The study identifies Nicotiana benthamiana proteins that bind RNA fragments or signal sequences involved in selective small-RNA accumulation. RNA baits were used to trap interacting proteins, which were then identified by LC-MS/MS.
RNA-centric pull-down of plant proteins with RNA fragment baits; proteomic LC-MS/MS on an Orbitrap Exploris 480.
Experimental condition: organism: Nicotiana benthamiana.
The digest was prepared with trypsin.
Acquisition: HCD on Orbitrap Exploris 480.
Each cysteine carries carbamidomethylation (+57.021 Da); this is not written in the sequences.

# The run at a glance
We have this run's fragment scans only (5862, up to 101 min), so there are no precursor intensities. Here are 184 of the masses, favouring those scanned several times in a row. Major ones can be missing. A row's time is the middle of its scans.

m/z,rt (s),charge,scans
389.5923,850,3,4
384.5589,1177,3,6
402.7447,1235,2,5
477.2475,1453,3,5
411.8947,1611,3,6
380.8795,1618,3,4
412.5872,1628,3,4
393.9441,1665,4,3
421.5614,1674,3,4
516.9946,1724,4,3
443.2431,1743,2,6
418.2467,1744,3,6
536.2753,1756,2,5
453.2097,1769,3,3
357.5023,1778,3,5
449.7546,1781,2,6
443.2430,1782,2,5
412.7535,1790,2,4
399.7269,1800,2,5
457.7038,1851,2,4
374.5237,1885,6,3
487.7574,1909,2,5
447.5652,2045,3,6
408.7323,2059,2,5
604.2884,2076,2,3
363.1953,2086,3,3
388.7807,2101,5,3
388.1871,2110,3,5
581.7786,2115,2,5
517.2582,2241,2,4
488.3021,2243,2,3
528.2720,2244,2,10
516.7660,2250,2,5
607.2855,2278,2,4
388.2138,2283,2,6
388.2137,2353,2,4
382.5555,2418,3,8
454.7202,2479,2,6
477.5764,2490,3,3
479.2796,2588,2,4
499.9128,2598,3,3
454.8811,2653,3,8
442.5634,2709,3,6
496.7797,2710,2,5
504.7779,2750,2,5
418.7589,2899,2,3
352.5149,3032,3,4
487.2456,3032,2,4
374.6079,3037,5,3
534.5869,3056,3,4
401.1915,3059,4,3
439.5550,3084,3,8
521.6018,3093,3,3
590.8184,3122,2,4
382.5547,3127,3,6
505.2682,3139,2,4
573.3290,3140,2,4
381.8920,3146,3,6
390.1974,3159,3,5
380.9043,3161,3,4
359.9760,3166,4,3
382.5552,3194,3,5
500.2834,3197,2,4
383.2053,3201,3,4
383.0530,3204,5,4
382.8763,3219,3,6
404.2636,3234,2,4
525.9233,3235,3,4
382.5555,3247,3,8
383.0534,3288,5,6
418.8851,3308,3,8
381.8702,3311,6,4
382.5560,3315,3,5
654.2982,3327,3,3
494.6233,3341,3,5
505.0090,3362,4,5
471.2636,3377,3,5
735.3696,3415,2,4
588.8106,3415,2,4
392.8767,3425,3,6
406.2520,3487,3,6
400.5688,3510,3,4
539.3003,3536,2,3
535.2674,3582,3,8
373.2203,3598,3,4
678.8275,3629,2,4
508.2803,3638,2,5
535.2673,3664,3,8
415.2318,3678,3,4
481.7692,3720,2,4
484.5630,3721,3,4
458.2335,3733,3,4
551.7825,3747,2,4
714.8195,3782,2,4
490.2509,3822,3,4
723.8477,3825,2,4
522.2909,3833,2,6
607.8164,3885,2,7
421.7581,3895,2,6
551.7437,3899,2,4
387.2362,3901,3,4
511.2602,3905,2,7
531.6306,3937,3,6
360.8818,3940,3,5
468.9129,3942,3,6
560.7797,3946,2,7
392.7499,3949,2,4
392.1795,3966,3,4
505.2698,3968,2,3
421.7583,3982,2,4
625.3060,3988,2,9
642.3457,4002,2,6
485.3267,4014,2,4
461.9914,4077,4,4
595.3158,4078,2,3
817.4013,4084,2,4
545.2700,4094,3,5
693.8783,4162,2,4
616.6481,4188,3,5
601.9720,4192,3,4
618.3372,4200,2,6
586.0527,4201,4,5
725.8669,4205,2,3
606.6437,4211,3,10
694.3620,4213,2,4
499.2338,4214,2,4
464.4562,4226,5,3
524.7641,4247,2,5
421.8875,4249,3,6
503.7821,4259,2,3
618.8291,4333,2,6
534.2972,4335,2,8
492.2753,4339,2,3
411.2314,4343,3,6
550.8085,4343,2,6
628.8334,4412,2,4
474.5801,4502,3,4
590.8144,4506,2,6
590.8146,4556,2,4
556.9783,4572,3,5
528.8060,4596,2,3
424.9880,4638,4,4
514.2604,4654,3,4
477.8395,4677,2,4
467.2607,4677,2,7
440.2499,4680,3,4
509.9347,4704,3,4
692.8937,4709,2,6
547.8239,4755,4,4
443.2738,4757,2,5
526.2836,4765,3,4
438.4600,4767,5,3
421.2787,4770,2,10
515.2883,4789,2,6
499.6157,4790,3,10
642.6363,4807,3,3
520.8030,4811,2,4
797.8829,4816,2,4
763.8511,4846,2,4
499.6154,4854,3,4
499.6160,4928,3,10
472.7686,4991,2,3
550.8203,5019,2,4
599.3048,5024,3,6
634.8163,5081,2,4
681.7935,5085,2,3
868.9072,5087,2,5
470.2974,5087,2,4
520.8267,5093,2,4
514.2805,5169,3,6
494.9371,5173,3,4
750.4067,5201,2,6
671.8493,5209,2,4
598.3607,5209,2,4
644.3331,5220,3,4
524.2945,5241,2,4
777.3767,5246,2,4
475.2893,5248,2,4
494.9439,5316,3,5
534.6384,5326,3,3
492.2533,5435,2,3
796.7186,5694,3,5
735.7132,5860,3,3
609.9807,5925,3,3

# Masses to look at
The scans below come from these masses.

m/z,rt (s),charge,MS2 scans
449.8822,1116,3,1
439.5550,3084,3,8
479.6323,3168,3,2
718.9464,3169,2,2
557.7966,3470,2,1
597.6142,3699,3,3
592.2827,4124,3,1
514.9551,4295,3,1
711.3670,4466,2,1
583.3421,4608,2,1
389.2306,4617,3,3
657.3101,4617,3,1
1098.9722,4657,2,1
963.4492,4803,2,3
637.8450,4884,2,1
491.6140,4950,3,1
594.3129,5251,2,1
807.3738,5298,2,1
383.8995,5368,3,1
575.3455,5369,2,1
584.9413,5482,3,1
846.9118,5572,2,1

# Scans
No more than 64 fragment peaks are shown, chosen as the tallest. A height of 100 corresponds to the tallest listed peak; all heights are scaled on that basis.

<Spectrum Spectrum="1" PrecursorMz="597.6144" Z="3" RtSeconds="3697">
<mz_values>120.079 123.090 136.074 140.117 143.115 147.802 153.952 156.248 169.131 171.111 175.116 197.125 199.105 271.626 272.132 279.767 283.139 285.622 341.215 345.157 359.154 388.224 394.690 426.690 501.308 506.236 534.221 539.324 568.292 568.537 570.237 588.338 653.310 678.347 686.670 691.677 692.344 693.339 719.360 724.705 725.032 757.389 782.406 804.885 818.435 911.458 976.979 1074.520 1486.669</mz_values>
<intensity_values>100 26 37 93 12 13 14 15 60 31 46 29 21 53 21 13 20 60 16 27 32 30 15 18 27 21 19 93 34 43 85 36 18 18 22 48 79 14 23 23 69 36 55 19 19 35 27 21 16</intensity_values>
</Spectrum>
Peak annotations:
| m/z | ion |
|---|---|
| 120.079 | Imm-F |
| 136.074 | Imm-Y |
| 175.116 | y1 |
| 285.622 | b4++ |
| 359.154 | b5++ |
| 539.324 | y5 |
| 570.237 | b4 |
| 653.310 | b5-CH4SO |
| 782.406 | y8 |
| 911.458 | y9 |
| 1074.520 | y10 |
Assignment: RM(ox)EHFYEGADGPPLR
Chance of being right: 90%

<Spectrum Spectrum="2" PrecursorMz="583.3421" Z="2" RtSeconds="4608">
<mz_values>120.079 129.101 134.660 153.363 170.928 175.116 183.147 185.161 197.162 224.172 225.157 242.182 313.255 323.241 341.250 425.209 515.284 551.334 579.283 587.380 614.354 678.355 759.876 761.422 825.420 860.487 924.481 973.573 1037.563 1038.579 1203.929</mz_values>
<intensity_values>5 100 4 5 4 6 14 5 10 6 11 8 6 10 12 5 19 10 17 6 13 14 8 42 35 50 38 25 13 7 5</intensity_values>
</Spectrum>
Peak annotations:
| m/z | ion |
|---|---|
| 120.079 | Imm-F |
| 175.116 | y1 |
| 224.172 | b2-H2O |
| 225.157 | b2-NH3 |
| 242.182 | b2 |
| 313.255 | a3 |
| 323.241 | b3-H2O |
| 341.250 | b3 |
| 515.284 | y5-CH4SO |
| 551.334 | prec-CH4SO++ |
| 579.283 | y5 |
| 587.380 | b5 |
| 614.354 | y6-CH4SO |
| 678.355 | y6 |
| 761.422 | y7-CH4SO |
| 825.420 | y7 |
| 860.487 | y8-CH4SO |
| 924.481 | y8 |
| 973.573 | y9-CH4SO |
| 1037.563 | y9 |
Assignment: KLVFVGM(ox)SLR
Chance of being right: 99%

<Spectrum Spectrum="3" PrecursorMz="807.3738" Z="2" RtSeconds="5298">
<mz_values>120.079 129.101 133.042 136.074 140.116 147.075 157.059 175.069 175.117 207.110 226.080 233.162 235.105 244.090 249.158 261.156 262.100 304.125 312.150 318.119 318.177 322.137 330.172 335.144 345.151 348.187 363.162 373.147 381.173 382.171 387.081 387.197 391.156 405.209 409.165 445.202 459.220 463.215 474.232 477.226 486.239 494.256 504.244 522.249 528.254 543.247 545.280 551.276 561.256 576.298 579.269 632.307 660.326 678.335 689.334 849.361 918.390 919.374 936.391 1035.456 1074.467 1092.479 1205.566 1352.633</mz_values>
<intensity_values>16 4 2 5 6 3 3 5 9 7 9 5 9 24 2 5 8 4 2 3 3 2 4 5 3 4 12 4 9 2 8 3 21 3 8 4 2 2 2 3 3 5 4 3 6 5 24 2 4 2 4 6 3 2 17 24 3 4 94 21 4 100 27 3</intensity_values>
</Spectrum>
Peak annotations:
| m/z | ion |
|---|---|
| 120.079 | Imm-F |
| 133.042 | Imm-C(cam) |
| 147.075 | a2 |
| 157.059 | b2-H2O |
| 175.069 | b2 |
| 175.117 | y1 |
| 207.110 | internal SF-CO |
| 233.162 | internal FL-CO |
| 235.105 | internal SF |
| 244.090 | b3-H2O |
| 261.156 | internal FL |
| 262.100 | b3 |
| 304.125 | internal SSF-H2O |
| 318.119 | y2-NH3 |
| 318.177 | internal FLG |
| 322.137 | internal SSF |
| 335.144 | y2 |
| 348.187 | internal SFL |
| 381.173 | a4 |
| 391.156 | b4-H2O |
| 405.209 | internal SFLG |
| 409.165 | b4 |
| 494.256 | a5 |
| 504.244 | b5-H2O |
| 522.249 | b5 |
| 528.254 | y4-NH3 |
| 545.280 | y4 |
| 551.276 | a6 |
| 561.256 | b6-H2O |
| 579.269 | b6 |
| 632.307 | y5 |
| 660.326 | b7-H2O |
| 678.335 | b7 |
| 689.334 | y6 |
| 849.361 | y7 |
| 918.390 | y8-H2O |
| 919.374 | y8-NH3 |
| 936.391 | y8 |
| 1035.456 | y9 |
| 1074.467 | y10-H2O |
| 1092.479 | y10 |
| 1205.566 | y11 |
| 1352.633 | y12 |
Assignment: SSSFLGVSCGSPLCR
Chance of being right: 99%

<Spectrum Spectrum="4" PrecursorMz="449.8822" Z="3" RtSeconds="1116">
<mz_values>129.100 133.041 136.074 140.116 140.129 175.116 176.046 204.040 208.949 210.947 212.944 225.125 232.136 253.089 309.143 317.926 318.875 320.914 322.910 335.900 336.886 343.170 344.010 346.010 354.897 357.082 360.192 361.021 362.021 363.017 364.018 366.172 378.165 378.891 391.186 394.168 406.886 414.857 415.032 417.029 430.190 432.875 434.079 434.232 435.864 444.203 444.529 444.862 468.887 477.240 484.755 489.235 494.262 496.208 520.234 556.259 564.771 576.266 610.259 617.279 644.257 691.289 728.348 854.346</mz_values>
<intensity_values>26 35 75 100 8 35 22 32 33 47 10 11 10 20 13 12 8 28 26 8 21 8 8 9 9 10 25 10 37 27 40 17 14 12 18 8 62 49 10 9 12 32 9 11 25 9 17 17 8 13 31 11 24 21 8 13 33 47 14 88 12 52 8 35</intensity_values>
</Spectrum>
Peak annotations:
| m/z | ion |
|---|---|
| 136.074 | Imm-Y |
| 175.116 | y1 |
| 232.136 | y2 |
| 343.170 | y3-NH3 |
| 360.192 | y3 |
| 366.172 | internal LDH |
| 378.165 | b6-NH3++ |
| 430.190 | b7++ |
| 444.203 | prec-NH3+++ |
| 477.240 | b4-NH3 |
| 489.235 | y4 |
| 494.262 | b4 |
| 496.208 | y8++ |
| 576.266 | y5 |
| 610.259 | y10++ |
| 691.289 | y6 |
| 854.346 | y7 |
Assignment: KLDHYDSEQGR
Chance of being right: 99%

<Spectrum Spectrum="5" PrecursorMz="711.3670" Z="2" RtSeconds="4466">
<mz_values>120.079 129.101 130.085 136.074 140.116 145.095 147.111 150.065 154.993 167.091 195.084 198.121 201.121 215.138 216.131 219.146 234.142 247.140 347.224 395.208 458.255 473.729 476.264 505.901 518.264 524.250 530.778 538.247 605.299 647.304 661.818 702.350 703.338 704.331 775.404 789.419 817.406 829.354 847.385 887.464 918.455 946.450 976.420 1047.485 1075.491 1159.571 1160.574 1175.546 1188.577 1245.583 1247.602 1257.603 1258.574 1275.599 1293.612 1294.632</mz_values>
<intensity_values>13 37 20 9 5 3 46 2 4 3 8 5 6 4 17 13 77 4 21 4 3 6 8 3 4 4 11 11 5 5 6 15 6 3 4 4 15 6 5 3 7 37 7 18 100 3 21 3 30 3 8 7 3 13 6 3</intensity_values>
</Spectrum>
Peak annotations:
| m/z | ion |
|---|---|
| 120.079 | Imm-F |
| 129.101 | y1-H2O |
| 130.085 | y1-NH3 |
| 147.111 | y1 |
| 201.121 | internal LS |
| 216.131 | y2-H2O |
| 219.146 | a2 |
| 234.142 | y2 |
| 247.140 | b2 |
| 347.224 | y3 |
| 458.255 | y4-H2O |
| 473.729 | b8++ |
| 476.264 | y4 |
| 518.264 | b4 |
| 530.778 | y9++ |
| 538.247 | b9++ |
| 605.299 | y5 |
| 647.304 | b5 |
| 661.818 | y11++ |
| 702.350 | prec-H2O++ |
| 704.331 | b6 |
| 775.404 | y7 |
| 789.419 | a7 |
| 817.406 | b7 |
| 918.455 | a8 |
| 946.450 | b8 |
| 1075.491 | b9 |
| 1160.574 | a10 |
| 1188.577 | b10 |
| 1247.602 | a11 |
| 1257.603 | b11-H2O |
| 1258.574 | b11-NH3 |
| 1275.599 | b11 |
Assignment: VFDREGLEELSK
Chance of being right: 99%

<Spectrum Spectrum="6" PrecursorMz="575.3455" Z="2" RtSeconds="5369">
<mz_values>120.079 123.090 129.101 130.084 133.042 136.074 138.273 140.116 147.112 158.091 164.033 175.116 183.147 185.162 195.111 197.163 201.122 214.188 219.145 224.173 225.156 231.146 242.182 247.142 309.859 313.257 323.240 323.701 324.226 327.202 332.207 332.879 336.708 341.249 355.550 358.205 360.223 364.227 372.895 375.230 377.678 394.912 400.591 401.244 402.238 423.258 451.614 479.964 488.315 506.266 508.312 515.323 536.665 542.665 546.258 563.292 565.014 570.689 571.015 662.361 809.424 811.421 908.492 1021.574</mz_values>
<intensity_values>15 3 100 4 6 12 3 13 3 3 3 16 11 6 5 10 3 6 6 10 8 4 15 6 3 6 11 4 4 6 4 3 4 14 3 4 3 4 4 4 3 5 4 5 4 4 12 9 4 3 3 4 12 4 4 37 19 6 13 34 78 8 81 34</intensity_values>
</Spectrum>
Relative to scan 2, this peptide measures about 15.99 Da lighter. Shared peaks include scan 2's b2, b3 and y1. Moved by the same mass: that scan's y5 to 563.292, y6 to 662.361, y7 to 809.424, y8 to 908.492, y9 to 1021.574.
Peak annotations:
| m/z | ion |
|---|---|
| 120.079 | Imm-F |
| 158.091 | y1-NH3 |
| 175.116 | y1 |
| 201.122 | internal SL |
| 214.188 | a2 |
| 219.145 | internal VF-CO |
| 224.173 | b2-H2O |
| 225.156 | b2-NH3 |
| 242.182 | b2 |
| 247.142 | internal VF |
| 313.257 | a3 |
| 323.240 | b3-H2O |
| 324.226 | b3-NH3 |
| 341.249 | b3 |
| 358.205 | y3-NH3 |
| 360.223 | internal LVF |
| 375.230 | y3 |
| 488.315 | b4 |
| 506.266 | y4 |
| 546.258 | y5-NH3 |
| 563.292 | y5 |
| 662.361 | y6 |
| 809.424 | y7 |
| 908.492 | y8 |
| 1021.574 | y9 |
Assignment: KLVFVGMSLR
Chance of being right: 99%

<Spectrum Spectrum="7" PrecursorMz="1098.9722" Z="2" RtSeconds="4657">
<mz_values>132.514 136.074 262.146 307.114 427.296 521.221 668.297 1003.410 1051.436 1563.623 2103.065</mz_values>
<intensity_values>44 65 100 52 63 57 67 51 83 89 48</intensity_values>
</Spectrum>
Peak annotations:
| m/z | ion |
|---|---|
| 136.074 | Imm-Y |
| 521.221 | b4 |
| 668.297 | y6 |
| 1003.410 | y9 |
| 1563.623 | y16 |
Assignment: LDYELGSGSGSQYGDAYGDSR
Chance of being right: 90%

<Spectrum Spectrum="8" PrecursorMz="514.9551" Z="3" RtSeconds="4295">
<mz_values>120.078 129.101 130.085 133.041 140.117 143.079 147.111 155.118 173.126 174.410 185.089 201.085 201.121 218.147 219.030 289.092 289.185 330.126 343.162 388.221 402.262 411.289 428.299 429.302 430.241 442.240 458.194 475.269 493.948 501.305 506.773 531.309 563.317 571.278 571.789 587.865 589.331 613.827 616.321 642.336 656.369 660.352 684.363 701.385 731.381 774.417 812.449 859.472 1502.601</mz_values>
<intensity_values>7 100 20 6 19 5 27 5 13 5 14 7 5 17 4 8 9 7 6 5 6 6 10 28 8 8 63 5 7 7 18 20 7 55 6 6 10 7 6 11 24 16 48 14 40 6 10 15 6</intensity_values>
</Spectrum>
Peak annotations:
| m/z | ion |
|---|---|
| 129.101 | y1-H2O |
| 130.085 | y1-NH3 |
| 143.079 | internal AA |
| 147.111 | y1 |
| 201.085 | internal AE |
| 201.121 | y2-NH3 |
| 218.147 | y2 |
| 289.185 | y3 |
| 330.126 | internal AEE |
| 343.162 | b3 |
| 402.262 | y4 |
| 430.241 | y8++ |
| 442.240 | b8++ |
| 458.194 | b4 |
| 506.773 | b9++ |
| 531.309 | y5 |
| 571.278 | b5 |
| 642.336 | y6-H2O |
| 656.369 | y12-H2O++ |
| 660.352 | y6 |
| 684.363 | b6 |
| 731.381 | y7 |
| 812.449 | b7 |
| 859.472 | y8 |
Assignment: RGEDLLKAEELAAK
Chance of being right: 99%

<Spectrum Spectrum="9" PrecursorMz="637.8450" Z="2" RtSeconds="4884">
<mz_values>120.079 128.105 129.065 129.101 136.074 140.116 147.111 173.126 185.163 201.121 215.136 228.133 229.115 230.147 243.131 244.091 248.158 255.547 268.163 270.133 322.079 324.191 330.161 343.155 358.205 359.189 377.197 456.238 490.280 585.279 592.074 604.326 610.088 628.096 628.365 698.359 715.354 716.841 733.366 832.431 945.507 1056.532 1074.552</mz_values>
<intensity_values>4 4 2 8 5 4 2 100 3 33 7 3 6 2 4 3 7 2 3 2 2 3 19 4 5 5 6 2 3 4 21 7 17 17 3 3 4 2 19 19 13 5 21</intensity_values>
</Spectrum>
Peak annotations:
| m/z | ion |
|---|---|
| 129.101 | y1-H2O |
| 147.111 | y1 |
| 173.126 | a2 |
| 201.121 | b2 |
| 215.136 | internal EL-CO |
| 228.133 | internal NL |
| 229.115 | internal VE |
| 230.147 | y2-H2O |
| 243.131 | internal EL |
| 244.091 | internal EN |
| 248.158 | y2 |
| 330.161 | b3 |
| 343.155 | internal VEN |
| 359.189 | y3-H2O |
| 377.197 | y3 |
| 456.238 | internal LVEN |
| 490.280 | y4 |
| 604.326 | y5 |
| 715.354 | y6-H2O |
| 733.366 | y6 |
| 832.431 | y7 |
| 945.507 | y8 |
| 1056.532 | y9-H2O |
| 1074.552 | y9 |
Assignment: TVELVENLETK
Chance of being right: 99%

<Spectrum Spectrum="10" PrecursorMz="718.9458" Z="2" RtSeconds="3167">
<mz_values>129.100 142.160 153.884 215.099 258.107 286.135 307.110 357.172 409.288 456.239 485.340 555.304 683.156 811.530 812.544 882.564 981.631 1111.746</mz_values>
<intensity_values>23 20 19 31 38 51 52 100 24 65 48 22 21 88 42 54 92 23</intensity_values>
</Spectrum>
Peak annotations:
| m/z | ion |
|---|---|
| 129.100 | y1-H2O |
| 215.099 | b2 |
| 258.107 | internal DAA |
| 286.135 | b3 |
| 357.172 | b4 |
| 456.239 | b5 |
| 485.340 | y4 |
| 555.304 | b6 |
| 811.530 | y7 |
| 882.564 | y8 |
| 981.631 | y9 |
Assignment: VDAAVVAPTKPLKK
Chance of being right: 99%

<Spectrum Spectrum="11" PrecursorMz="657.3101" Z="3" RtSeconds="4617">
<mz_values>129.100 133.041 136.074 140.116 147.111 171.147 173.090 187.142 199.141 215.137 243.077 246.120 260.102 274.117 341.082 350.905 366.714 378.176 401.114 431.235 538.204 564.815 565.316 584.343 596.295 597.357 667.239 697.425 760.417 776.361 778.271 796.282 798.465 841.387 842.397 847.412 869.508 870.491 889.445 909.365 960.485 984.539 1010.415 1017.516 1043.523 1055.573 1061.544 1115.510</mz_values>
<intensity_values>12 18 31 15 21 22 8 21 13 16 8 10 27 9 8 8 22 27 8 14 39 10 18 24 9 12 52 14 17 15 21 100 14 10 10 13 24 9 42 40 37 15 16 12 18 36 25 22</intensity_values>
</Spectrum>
Peak annotations:
| m/z | ion |
|---|---|
| 129.100 | y1-H2O |
| 147.111 | y1 |
| 173.090 | b3++ |
| 889.445 | b8 |
| 909.365 | y9 |
| 960.485 | b9 |
| 1010.415 | y10 |
| 1043.523 | b10-H2O |
| 1061.544 | b10 |
Assignment: KSEDTLKSATEGEESGSSK
Chance of being right: 90%

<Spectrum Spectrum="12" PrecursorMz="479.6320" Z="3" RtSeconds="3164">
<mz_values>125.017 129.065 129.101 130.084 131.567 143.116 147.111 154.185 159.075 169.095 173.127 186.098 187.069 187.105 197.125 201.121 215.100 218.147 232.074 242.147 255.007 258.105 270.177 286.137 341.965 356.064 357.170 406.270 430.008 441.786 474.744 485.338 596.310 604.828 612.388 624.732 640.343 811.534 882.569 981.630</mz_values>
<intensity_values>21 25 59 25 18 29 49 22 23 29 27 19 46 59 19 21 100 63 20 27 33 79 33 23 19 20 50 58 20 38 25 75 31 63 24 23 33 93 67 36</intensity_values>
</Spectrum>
The same neutral mass as scan 10, in a different charge state and at about the same time. Recurring here: scan 10's b2, b3, b4, y4, y7, y8 and y9.
Peak annotations:
| m/z | ion |
|---|---|
| 129.101 | y1-H2O |
| 130.084 | y1-NH3 |
| 147.111 | y1 |
| 159.075 | internal DA-CO |
| 169.095 | internal AP |
| 187.069 | internal DA |
| 187.105 | a2 |
| 215.100 | b2 |
| 242.147 | internal AAV |
| 258.105 | internal DAA |
| 270.177 | internal AVV |
| 286.137 | b3 |
| 357.170 | b4 |
| 406.270 | y7++ |
| 441.786 | y8++ |
| 485.338 | y4 |
| 811.534 | y7 |
| 882.569 | y8 |
| 981.630 | y9 |
Assignment: VDAAVVAPTKPLKK
Chance of being right: 99%

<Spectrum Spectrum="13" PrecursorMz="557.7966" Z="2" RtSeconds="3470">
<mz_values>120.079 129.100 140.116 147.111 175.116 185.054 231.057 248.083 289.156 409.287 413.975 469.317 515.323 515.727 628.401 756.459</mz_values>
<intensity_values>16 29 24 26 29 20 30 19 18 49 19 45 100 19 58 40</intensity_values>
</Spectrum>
Peak annotations:
| m/z | ion |
|---|---|
| 175.116 | y1 |
| 231.057 | b2 |
| 289.156 | y2 |
| 515.323 | y4 |
| 628.401 | y5 |
| 756.459 | y6 |
Assignment: DDQQIIINR
Chance of being right: 99%

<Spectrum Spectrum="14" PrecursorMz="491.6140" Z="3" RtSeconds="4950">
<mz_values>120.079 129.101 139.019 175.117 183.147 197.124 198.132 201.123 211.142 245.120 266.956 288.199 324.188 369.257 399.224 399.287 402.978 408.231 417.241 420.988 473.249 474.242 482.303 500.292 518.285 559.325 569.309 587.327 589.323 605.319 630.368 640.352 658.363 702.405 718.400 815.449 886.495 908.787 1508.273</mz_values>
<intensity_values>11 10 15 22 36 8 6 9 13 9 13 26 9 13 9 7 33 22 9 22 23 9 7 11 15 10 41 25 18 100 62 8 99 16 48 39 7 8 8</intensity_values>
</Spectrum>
Peak annotations:
| m/z | ion |
|---|---|
| 120.079 | b2-NH3++ |
| 175.117 | y1 |
| 183.147 | internal PL-CO |
| 201.123 | internal LS |
| 211.142 | internal PL |
| 288.199 | y2 |
| 369.257 | b3 |
| 399.224 | y7-H2O++ |
| 408.231 | y7++ |
| 417.241 | y3 |
| 500.292 | b4 |
| 518.285 | y4 |
| 569.309 | b5-H2O |
| 587.327 | b5 |
| 605.319 | y5 |
| 630.368 | a6 |
| 640.352 | b6-H2O |
| 658.363 | b6 |
| 718.400 | y6 |
| 815.449 | y7 |
| 886.495 | y8 |
Assignment: RVIMSAPLSTELR
Chance of being right: 99%

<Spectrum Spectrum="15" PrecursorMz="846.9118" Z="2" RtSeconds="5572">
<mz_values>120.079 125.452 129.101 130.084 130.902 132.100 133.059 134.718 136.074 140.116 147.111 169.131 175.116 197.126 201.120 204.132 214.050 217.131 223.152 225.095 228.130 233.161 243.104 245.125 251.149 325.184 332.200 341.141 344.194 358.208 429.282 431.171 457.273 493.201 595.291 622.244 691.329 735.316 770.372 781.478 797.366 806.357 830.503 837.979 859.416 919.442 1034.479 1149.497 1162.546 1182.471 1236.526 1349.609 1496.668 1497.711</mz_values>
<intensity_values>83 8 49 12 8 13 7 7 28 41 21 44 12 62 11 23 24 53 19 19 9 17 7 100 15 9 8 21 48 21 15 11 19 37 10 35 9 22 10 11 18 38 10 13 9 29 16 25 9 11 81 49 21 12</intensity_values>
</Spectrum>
Peak annotations:
| m/z | ion |
|---|---|
| 120.079 | Imm-F |
| 129.101 | y1-H2O |
| 130.084 | y1-NH3 |
| 147.111 | y1 |
| 169.131 | a2 |
| 197.126 | b2 |
| 201.120 | internal IS |
| 204.132 | y2 |
| 217.131 | internal PF-CO |
| 245.125 | internal PF |
| 344.194 | b3 |
| 358.208 | internal PFI |
| 429.282 | a4 |
| 431.171 | internal ISDD |
| 457.273 | b4 |
| 493.201 | y4 |
| 622.244 | y5 |
| 735.316 | y6 |
| 797.366 | y14++ |
| 806.357 | y7 |
| 919.442 | y8 |
| 1034.479 | y9 |
| 1149.497 | y10 |
| 1236.526 | y11 |
| 1349.609 | y12 |
| 1496.668 | y13 |
Assignment: VPFISDDLALECEGK
Chance of being right: 99%

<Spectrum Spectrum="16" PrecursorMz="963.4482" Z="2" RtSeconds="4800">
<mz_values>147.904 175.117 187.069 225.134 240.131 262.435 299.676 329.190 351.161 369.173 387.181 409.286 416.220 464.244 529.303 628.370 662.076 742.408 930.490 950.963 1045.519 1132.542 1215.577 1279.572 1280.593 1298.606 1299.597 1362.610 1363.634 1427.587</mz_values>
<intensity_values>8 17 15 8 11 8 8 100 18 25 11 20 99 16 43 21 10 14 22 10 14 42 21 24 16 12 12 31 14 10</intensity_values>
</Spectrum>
Peak annotations:
| m/z | ion |
|---|---|
| 175.117 | y1 |
| 187.069 | b2 |
| 329.190 | y3 |
| 369.173 | b4-H2O |
| 387.181 | b4 |
| 416.220 | y4 |
| 529.303 | y5 |
| 628.370 | y6 |
| 742.408 | y7 |
| 930.490 | y9 |
| 1045.519 | y10 |
| 1132.542 | y11 |
| 1215.577 | y12-CH4SO |
| 1279.572 | y12 |
| 1362.610 | y13-CH4SO |
Assignment: EGVTLM(ox)M(ox)SDSTNVLSPGR
Chance of being right: 99%

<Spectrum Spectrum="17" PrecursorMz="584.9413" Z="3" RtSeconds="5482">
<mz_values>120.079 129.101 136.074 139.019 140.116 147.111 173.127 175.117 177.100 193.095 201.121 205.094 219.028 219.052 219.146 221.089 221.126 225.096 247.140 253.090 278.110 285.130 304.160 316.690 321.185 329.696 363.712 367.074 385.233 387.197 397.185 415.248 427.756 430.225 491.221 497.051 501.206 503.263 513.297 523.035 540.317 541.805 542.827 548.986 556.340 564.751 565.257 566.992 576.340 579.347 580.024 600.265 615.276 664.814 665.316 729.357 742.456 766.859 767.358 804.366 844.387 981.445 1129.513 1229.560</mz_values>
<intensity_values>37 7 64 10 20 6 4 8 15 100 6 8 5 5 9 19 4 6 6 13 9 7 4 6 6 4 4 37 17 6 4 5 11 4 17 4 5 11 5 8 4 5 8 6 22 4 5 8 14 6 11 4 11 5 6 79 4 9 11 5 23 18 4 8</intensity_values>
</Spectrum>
Peak annotations:
| m/z | ion |
|---|---|
| 120.079 | Imm-F |
| 136.074 | Imm-Y |
| 173.127 | internal VT-CO |
| 175.117 | y1 |
| 177.100 | internal GF-CO |
| 193.095 | a2 |
| 201.121 | internal VT |
| 205.094 | internal GF |
| 219.146 | internal FV-CO |
| 221.089 | b2 |
| 225.096 | internal HD-CO |
| 247.140 | internal FV |
| 253.090 | internal HD |
| 278.110 | b3 |
| 285.130 | internal FH |
| 304.160 | internal GFV |
| 491.221 | y8++ |
| 501.206 | internal TFHD |
| 503.263 | y4 |
| 564.751 | y9++ |
| 565.257 | y9++ iso1 |
| 615.276 | y10++ |
| 664.814 | y11++ |
| 665.316 | y11++ iso1 |
| 729.357 | y6 |
| 766.859 | y13++ |
| 767.358 | y13++ iso1 |
| 844.387 | y7 |
| 981.445 | y8 |
| 1229.560 | y10 |
Assignment: GYGFVTFHDPEAAWR
Chance of being right: 99%

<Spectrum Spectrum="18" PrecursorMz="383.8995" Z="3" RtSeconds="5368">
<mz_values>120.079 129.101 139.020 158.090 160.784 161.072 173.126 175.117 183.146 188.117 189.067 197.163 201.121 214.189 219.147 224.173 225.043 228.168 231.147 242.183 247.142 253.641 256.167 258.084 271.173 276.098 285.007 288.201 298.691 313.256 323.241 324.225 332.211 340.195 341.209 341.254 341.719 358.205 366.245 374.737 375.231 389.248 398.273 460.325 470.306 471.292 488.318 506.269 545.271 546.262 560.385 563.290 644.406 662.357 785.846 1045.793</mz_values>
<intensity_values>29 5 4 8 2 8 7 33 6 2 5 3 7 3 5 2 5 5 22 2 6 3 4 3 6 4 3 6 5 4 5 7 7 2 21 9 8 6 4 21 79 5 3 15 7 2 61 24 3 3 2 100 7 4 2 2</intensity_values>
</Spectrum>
Same neutral mass as scan 6, at another charge and at about the same time. The peaks in common include that scan's b2, b3, b4, y1, y3, y4, y5 and y6.
Peak annotations:
| m/z | ion |
|---|---|
| 120.079 | Imm-F |
| 158.090 | y1-NH3 |
| 161.072 | internal GM-CO |
| 173.126 | internal SL-CO |
| 175.117 | y1 |
| 188.117 | y3++ |
| 189.067 | internal GM |
| 201.121 | internal SL |
| 214.189 | a2 |
| 219.147 | internal VF-CO |
| 224.173 | b2-H2O |
| 242.183 | b2 |
| 247.142 | internal VF |
| 253.641 | y4++ |
| 271.173 | y2-NH3 |
| 276.098 | internal GMS |
| 288.201 | y2 |
| 313.256 | a3 |
| 323.241 | b3-H2O |
| 324.225 | b3-NH3 |
| 341.254 | b3 |
| 358.205 | y3-NH3 |
| 375.231 | y3 |
| 460.325 | a4 |
| 470.306 | b4-H2O |
| 471.292 | b4-NH3 |
| 488.318 | b4 |
| 506.269 | y4 |
| 546.262 | y5-NH3 |
| 563.290 | y5 |
| 644.406 | b6 |
| 662.357 | y6 |
Assignment: KLVFVGMSLR
Chance of being right: 99%

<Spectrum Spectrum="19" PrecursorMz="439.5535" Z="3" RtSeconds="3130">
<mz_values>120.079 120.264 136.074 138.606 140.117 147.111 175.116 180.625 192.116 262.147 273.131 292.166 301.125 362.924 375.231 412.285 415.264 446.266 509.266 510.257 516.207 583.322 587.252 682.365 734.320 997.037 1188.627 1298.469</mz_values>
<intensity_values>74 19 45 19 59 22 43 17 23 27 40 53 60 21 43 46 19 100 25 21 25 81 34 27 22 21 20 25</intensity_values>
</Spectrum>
Peak annotations:
| m/z | ion |
|---|---|
| 120.079 | Imm-F |
| 136.074 | Imm-Y |
| 175.116 | y1 |
| 262.147 | y2 |
| 273.131 | a2 |
| 292.166 | y5++ |
| 301.125 | b2 |
| 375.231 | y3 |
| 446.266 | y4 |
| 516.207 | b4 |
| 583.322 | y5 |
| 587.252 | b5 |
| 734.320 | b6 |
Assignment: HYTNAFHALSR
Chance of being right: 99%

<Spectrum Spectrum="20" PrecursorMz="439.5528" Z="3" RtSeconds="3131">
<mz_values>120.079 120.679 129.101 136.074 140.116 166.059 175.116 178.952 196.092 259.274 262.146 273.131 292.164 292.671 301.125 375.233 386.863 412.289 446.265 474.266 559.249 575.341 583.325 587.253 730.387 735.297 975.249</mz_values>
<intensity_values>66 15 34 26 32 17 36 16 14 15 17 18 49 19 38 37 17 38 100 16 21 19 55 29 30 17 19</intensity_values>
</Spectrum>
Same precursor as scan 19 and at about the same time. Recurring here: scan 19's b2, b5, y1, y2, y3, y4, y5 and y5++.
Peak annotations:
| m/z | ion |
|---|---|
| 120.079 | Imm-F |
| 136.074 | Imm-Y |
| 175.116 | y1 |
| 262.146 | y2 |
| 273.131 | a2 |
| 292.164 | y5++ |
| 301.125 | b2 |
| 375.233 | y3 |
| 446.265 | y4 |
| 583.325 | y5 |
| 587.253 | b5 |
| 730.387 | y6 |
Assignment: HYTNAFHALSR
Chance of being right: 99%

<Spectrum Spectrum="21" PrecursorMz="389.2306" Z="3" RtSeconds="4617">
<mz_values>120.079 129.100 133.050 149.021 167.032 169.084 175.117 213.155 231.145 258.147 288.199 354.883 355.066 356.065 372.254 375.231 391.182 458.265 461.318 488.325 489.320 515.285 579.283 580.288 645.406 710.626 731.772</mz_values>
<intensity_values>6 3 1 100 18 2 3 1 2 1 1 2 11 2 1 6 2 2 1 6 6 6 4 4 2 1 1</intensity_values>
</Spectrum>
Against scan 18, the neutral mass is about 15.99 Da heavier. Recurring here: scan 18's b4, y1, y2 and y3. Moved by the same mass: scan 18's y5 to 579.283.
Peak annotations:
| m/z | ion |
|---|---|
| 120.079 | Imm-F |
| 175.117 | y1 |
| 288.199 | y2 |
| 375.231 | y3 |
| 458.265 | y4-CH4SO |
| 488.325 | b4 |
| 515.285 | y5-CH4SO |
| 579.283 | y5 |
Assignment: KLVFVGM(ox)SLR
Chance of being right: 90%

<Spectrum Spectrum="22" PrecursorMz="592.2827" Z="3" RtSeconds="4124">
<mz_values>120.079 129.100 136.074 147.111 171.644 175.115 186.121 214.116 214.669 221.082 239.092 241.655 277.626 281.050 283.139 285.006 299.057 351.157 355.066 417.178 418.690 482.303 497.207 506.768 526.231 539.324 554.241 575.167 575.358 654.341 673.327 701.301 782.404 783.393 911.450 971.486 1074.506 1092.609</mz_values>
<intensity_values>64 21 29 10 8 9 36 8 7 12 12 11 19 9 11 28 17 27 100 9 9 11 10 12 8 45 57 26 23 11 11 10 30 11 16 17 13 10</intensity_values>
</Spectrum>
Compared with scan 1, this peptide measures about 16.00 Da lighter. Recurring here: that scan's y1, y5, y8, y9 and y10. Moved by the same mass, divided by the ion's charge: that scan's b4 to 554.241, b4++ to 277.626, b5++ to 351.157.
Peak annotations:
| m/z | ion |
|---|---|
| 120.079 | Imm-F |
| 136.074 | Imm-Y |
| 175.115 | y1 |
| 241.655 | y4++ |
| 277.626 | b4++ |
| 351.157 | b5++ |
| 482.303 | y4 |
| 497.207 | b7++ |
| 539.324 | y5 |
| 554.241 | b4 |
| 654.341 | y6 |
| 701.301 | b5 |
| 782.404 | y8 |
| 911.450 | y9 |
| 1074.506 | y10 |
Assignment: RMEHFYEGADGPPLR
Chance of being right: 90%

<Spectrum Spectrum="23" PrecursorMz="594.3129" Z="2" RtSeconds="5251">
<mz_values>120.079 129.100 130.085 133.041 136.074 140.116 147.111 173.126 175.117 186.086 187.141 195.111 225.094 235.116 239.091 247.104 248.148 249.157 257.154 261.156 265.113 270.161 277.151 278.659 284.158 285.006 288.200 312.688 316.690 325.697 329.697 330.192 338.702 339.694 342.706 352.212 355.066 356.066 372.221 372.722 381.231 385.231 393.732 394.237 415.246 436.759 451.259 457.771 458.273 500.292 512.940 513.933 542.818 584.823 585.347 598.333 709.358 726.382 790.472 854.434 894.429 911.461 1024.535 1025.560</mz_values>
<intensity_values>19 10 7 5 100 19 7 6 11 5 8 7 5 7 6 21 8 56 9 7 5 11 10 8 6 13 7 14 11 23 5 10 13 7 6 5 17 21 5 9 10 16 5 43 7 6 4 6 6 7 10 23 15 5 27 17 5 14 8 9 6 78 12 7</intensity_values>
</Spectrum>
Peak annotations:
| m/z | ion |
|---|---|
| 120.079 | Imm-F |
| 136.074 | Imm-Y |
| 175.117 | y1 |
| 249.157 | a2 |
| 277.151 | b2 |
| 288.200 | y2 |
| 451.259 | y3 |
| 598.333 | y4 |
| 709.358 | y5-NH3 |
| 726.382 | y5 |
| 854.434 | y6 |
| 894.429 | y7-NH3 |
| 911.461 | y7 |
| 1024.535 | y8 |
Assignment: YLGQQFYLR
Chance of being right: 99%

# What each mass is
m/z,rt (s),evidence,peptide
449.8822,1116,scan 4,KLDHYDSEQGR
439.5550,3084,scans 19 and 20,HYTNAFHALSR
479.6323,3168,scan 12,VDAAVVAPTKPLKK
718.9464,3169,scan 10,VDAAVVAPTKPLKK
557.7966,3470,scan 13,DDQQIIINR
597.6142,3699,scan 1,RM(ox)EHFYEGADGPPLR
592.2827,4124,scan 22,RMEHFYEGADGPPLR
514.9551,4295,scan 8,RGEDLLKAEELAAK
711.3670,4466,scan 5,VFDREGLEELSK
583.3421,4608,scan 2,KLVFVGM(ox)SLR
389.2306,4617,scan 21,KLVFVGM(ox)SLR
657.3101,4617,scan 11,KSEDTLKSATEGEESGSSK
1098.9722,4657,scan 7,LDYELGSGSGSQYGDAYGDSR
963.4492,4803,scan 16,EGVTLM(ox)M(ox)SDSTNVLSPGR
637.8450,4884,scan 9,TVELVENLETK
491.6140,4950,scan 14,RVIMSAPLSTELR
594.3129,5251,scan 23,YLGQQFYLR
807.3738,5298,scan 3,SSSFLGVSCGSPLCR
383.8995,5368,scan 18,KLVFVGMSLR
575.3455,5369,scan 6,KLVFVGMSLR
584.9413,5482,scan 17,GYGFVTFHDPEAAWR
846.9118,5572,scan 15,VPFISDDLALECEGK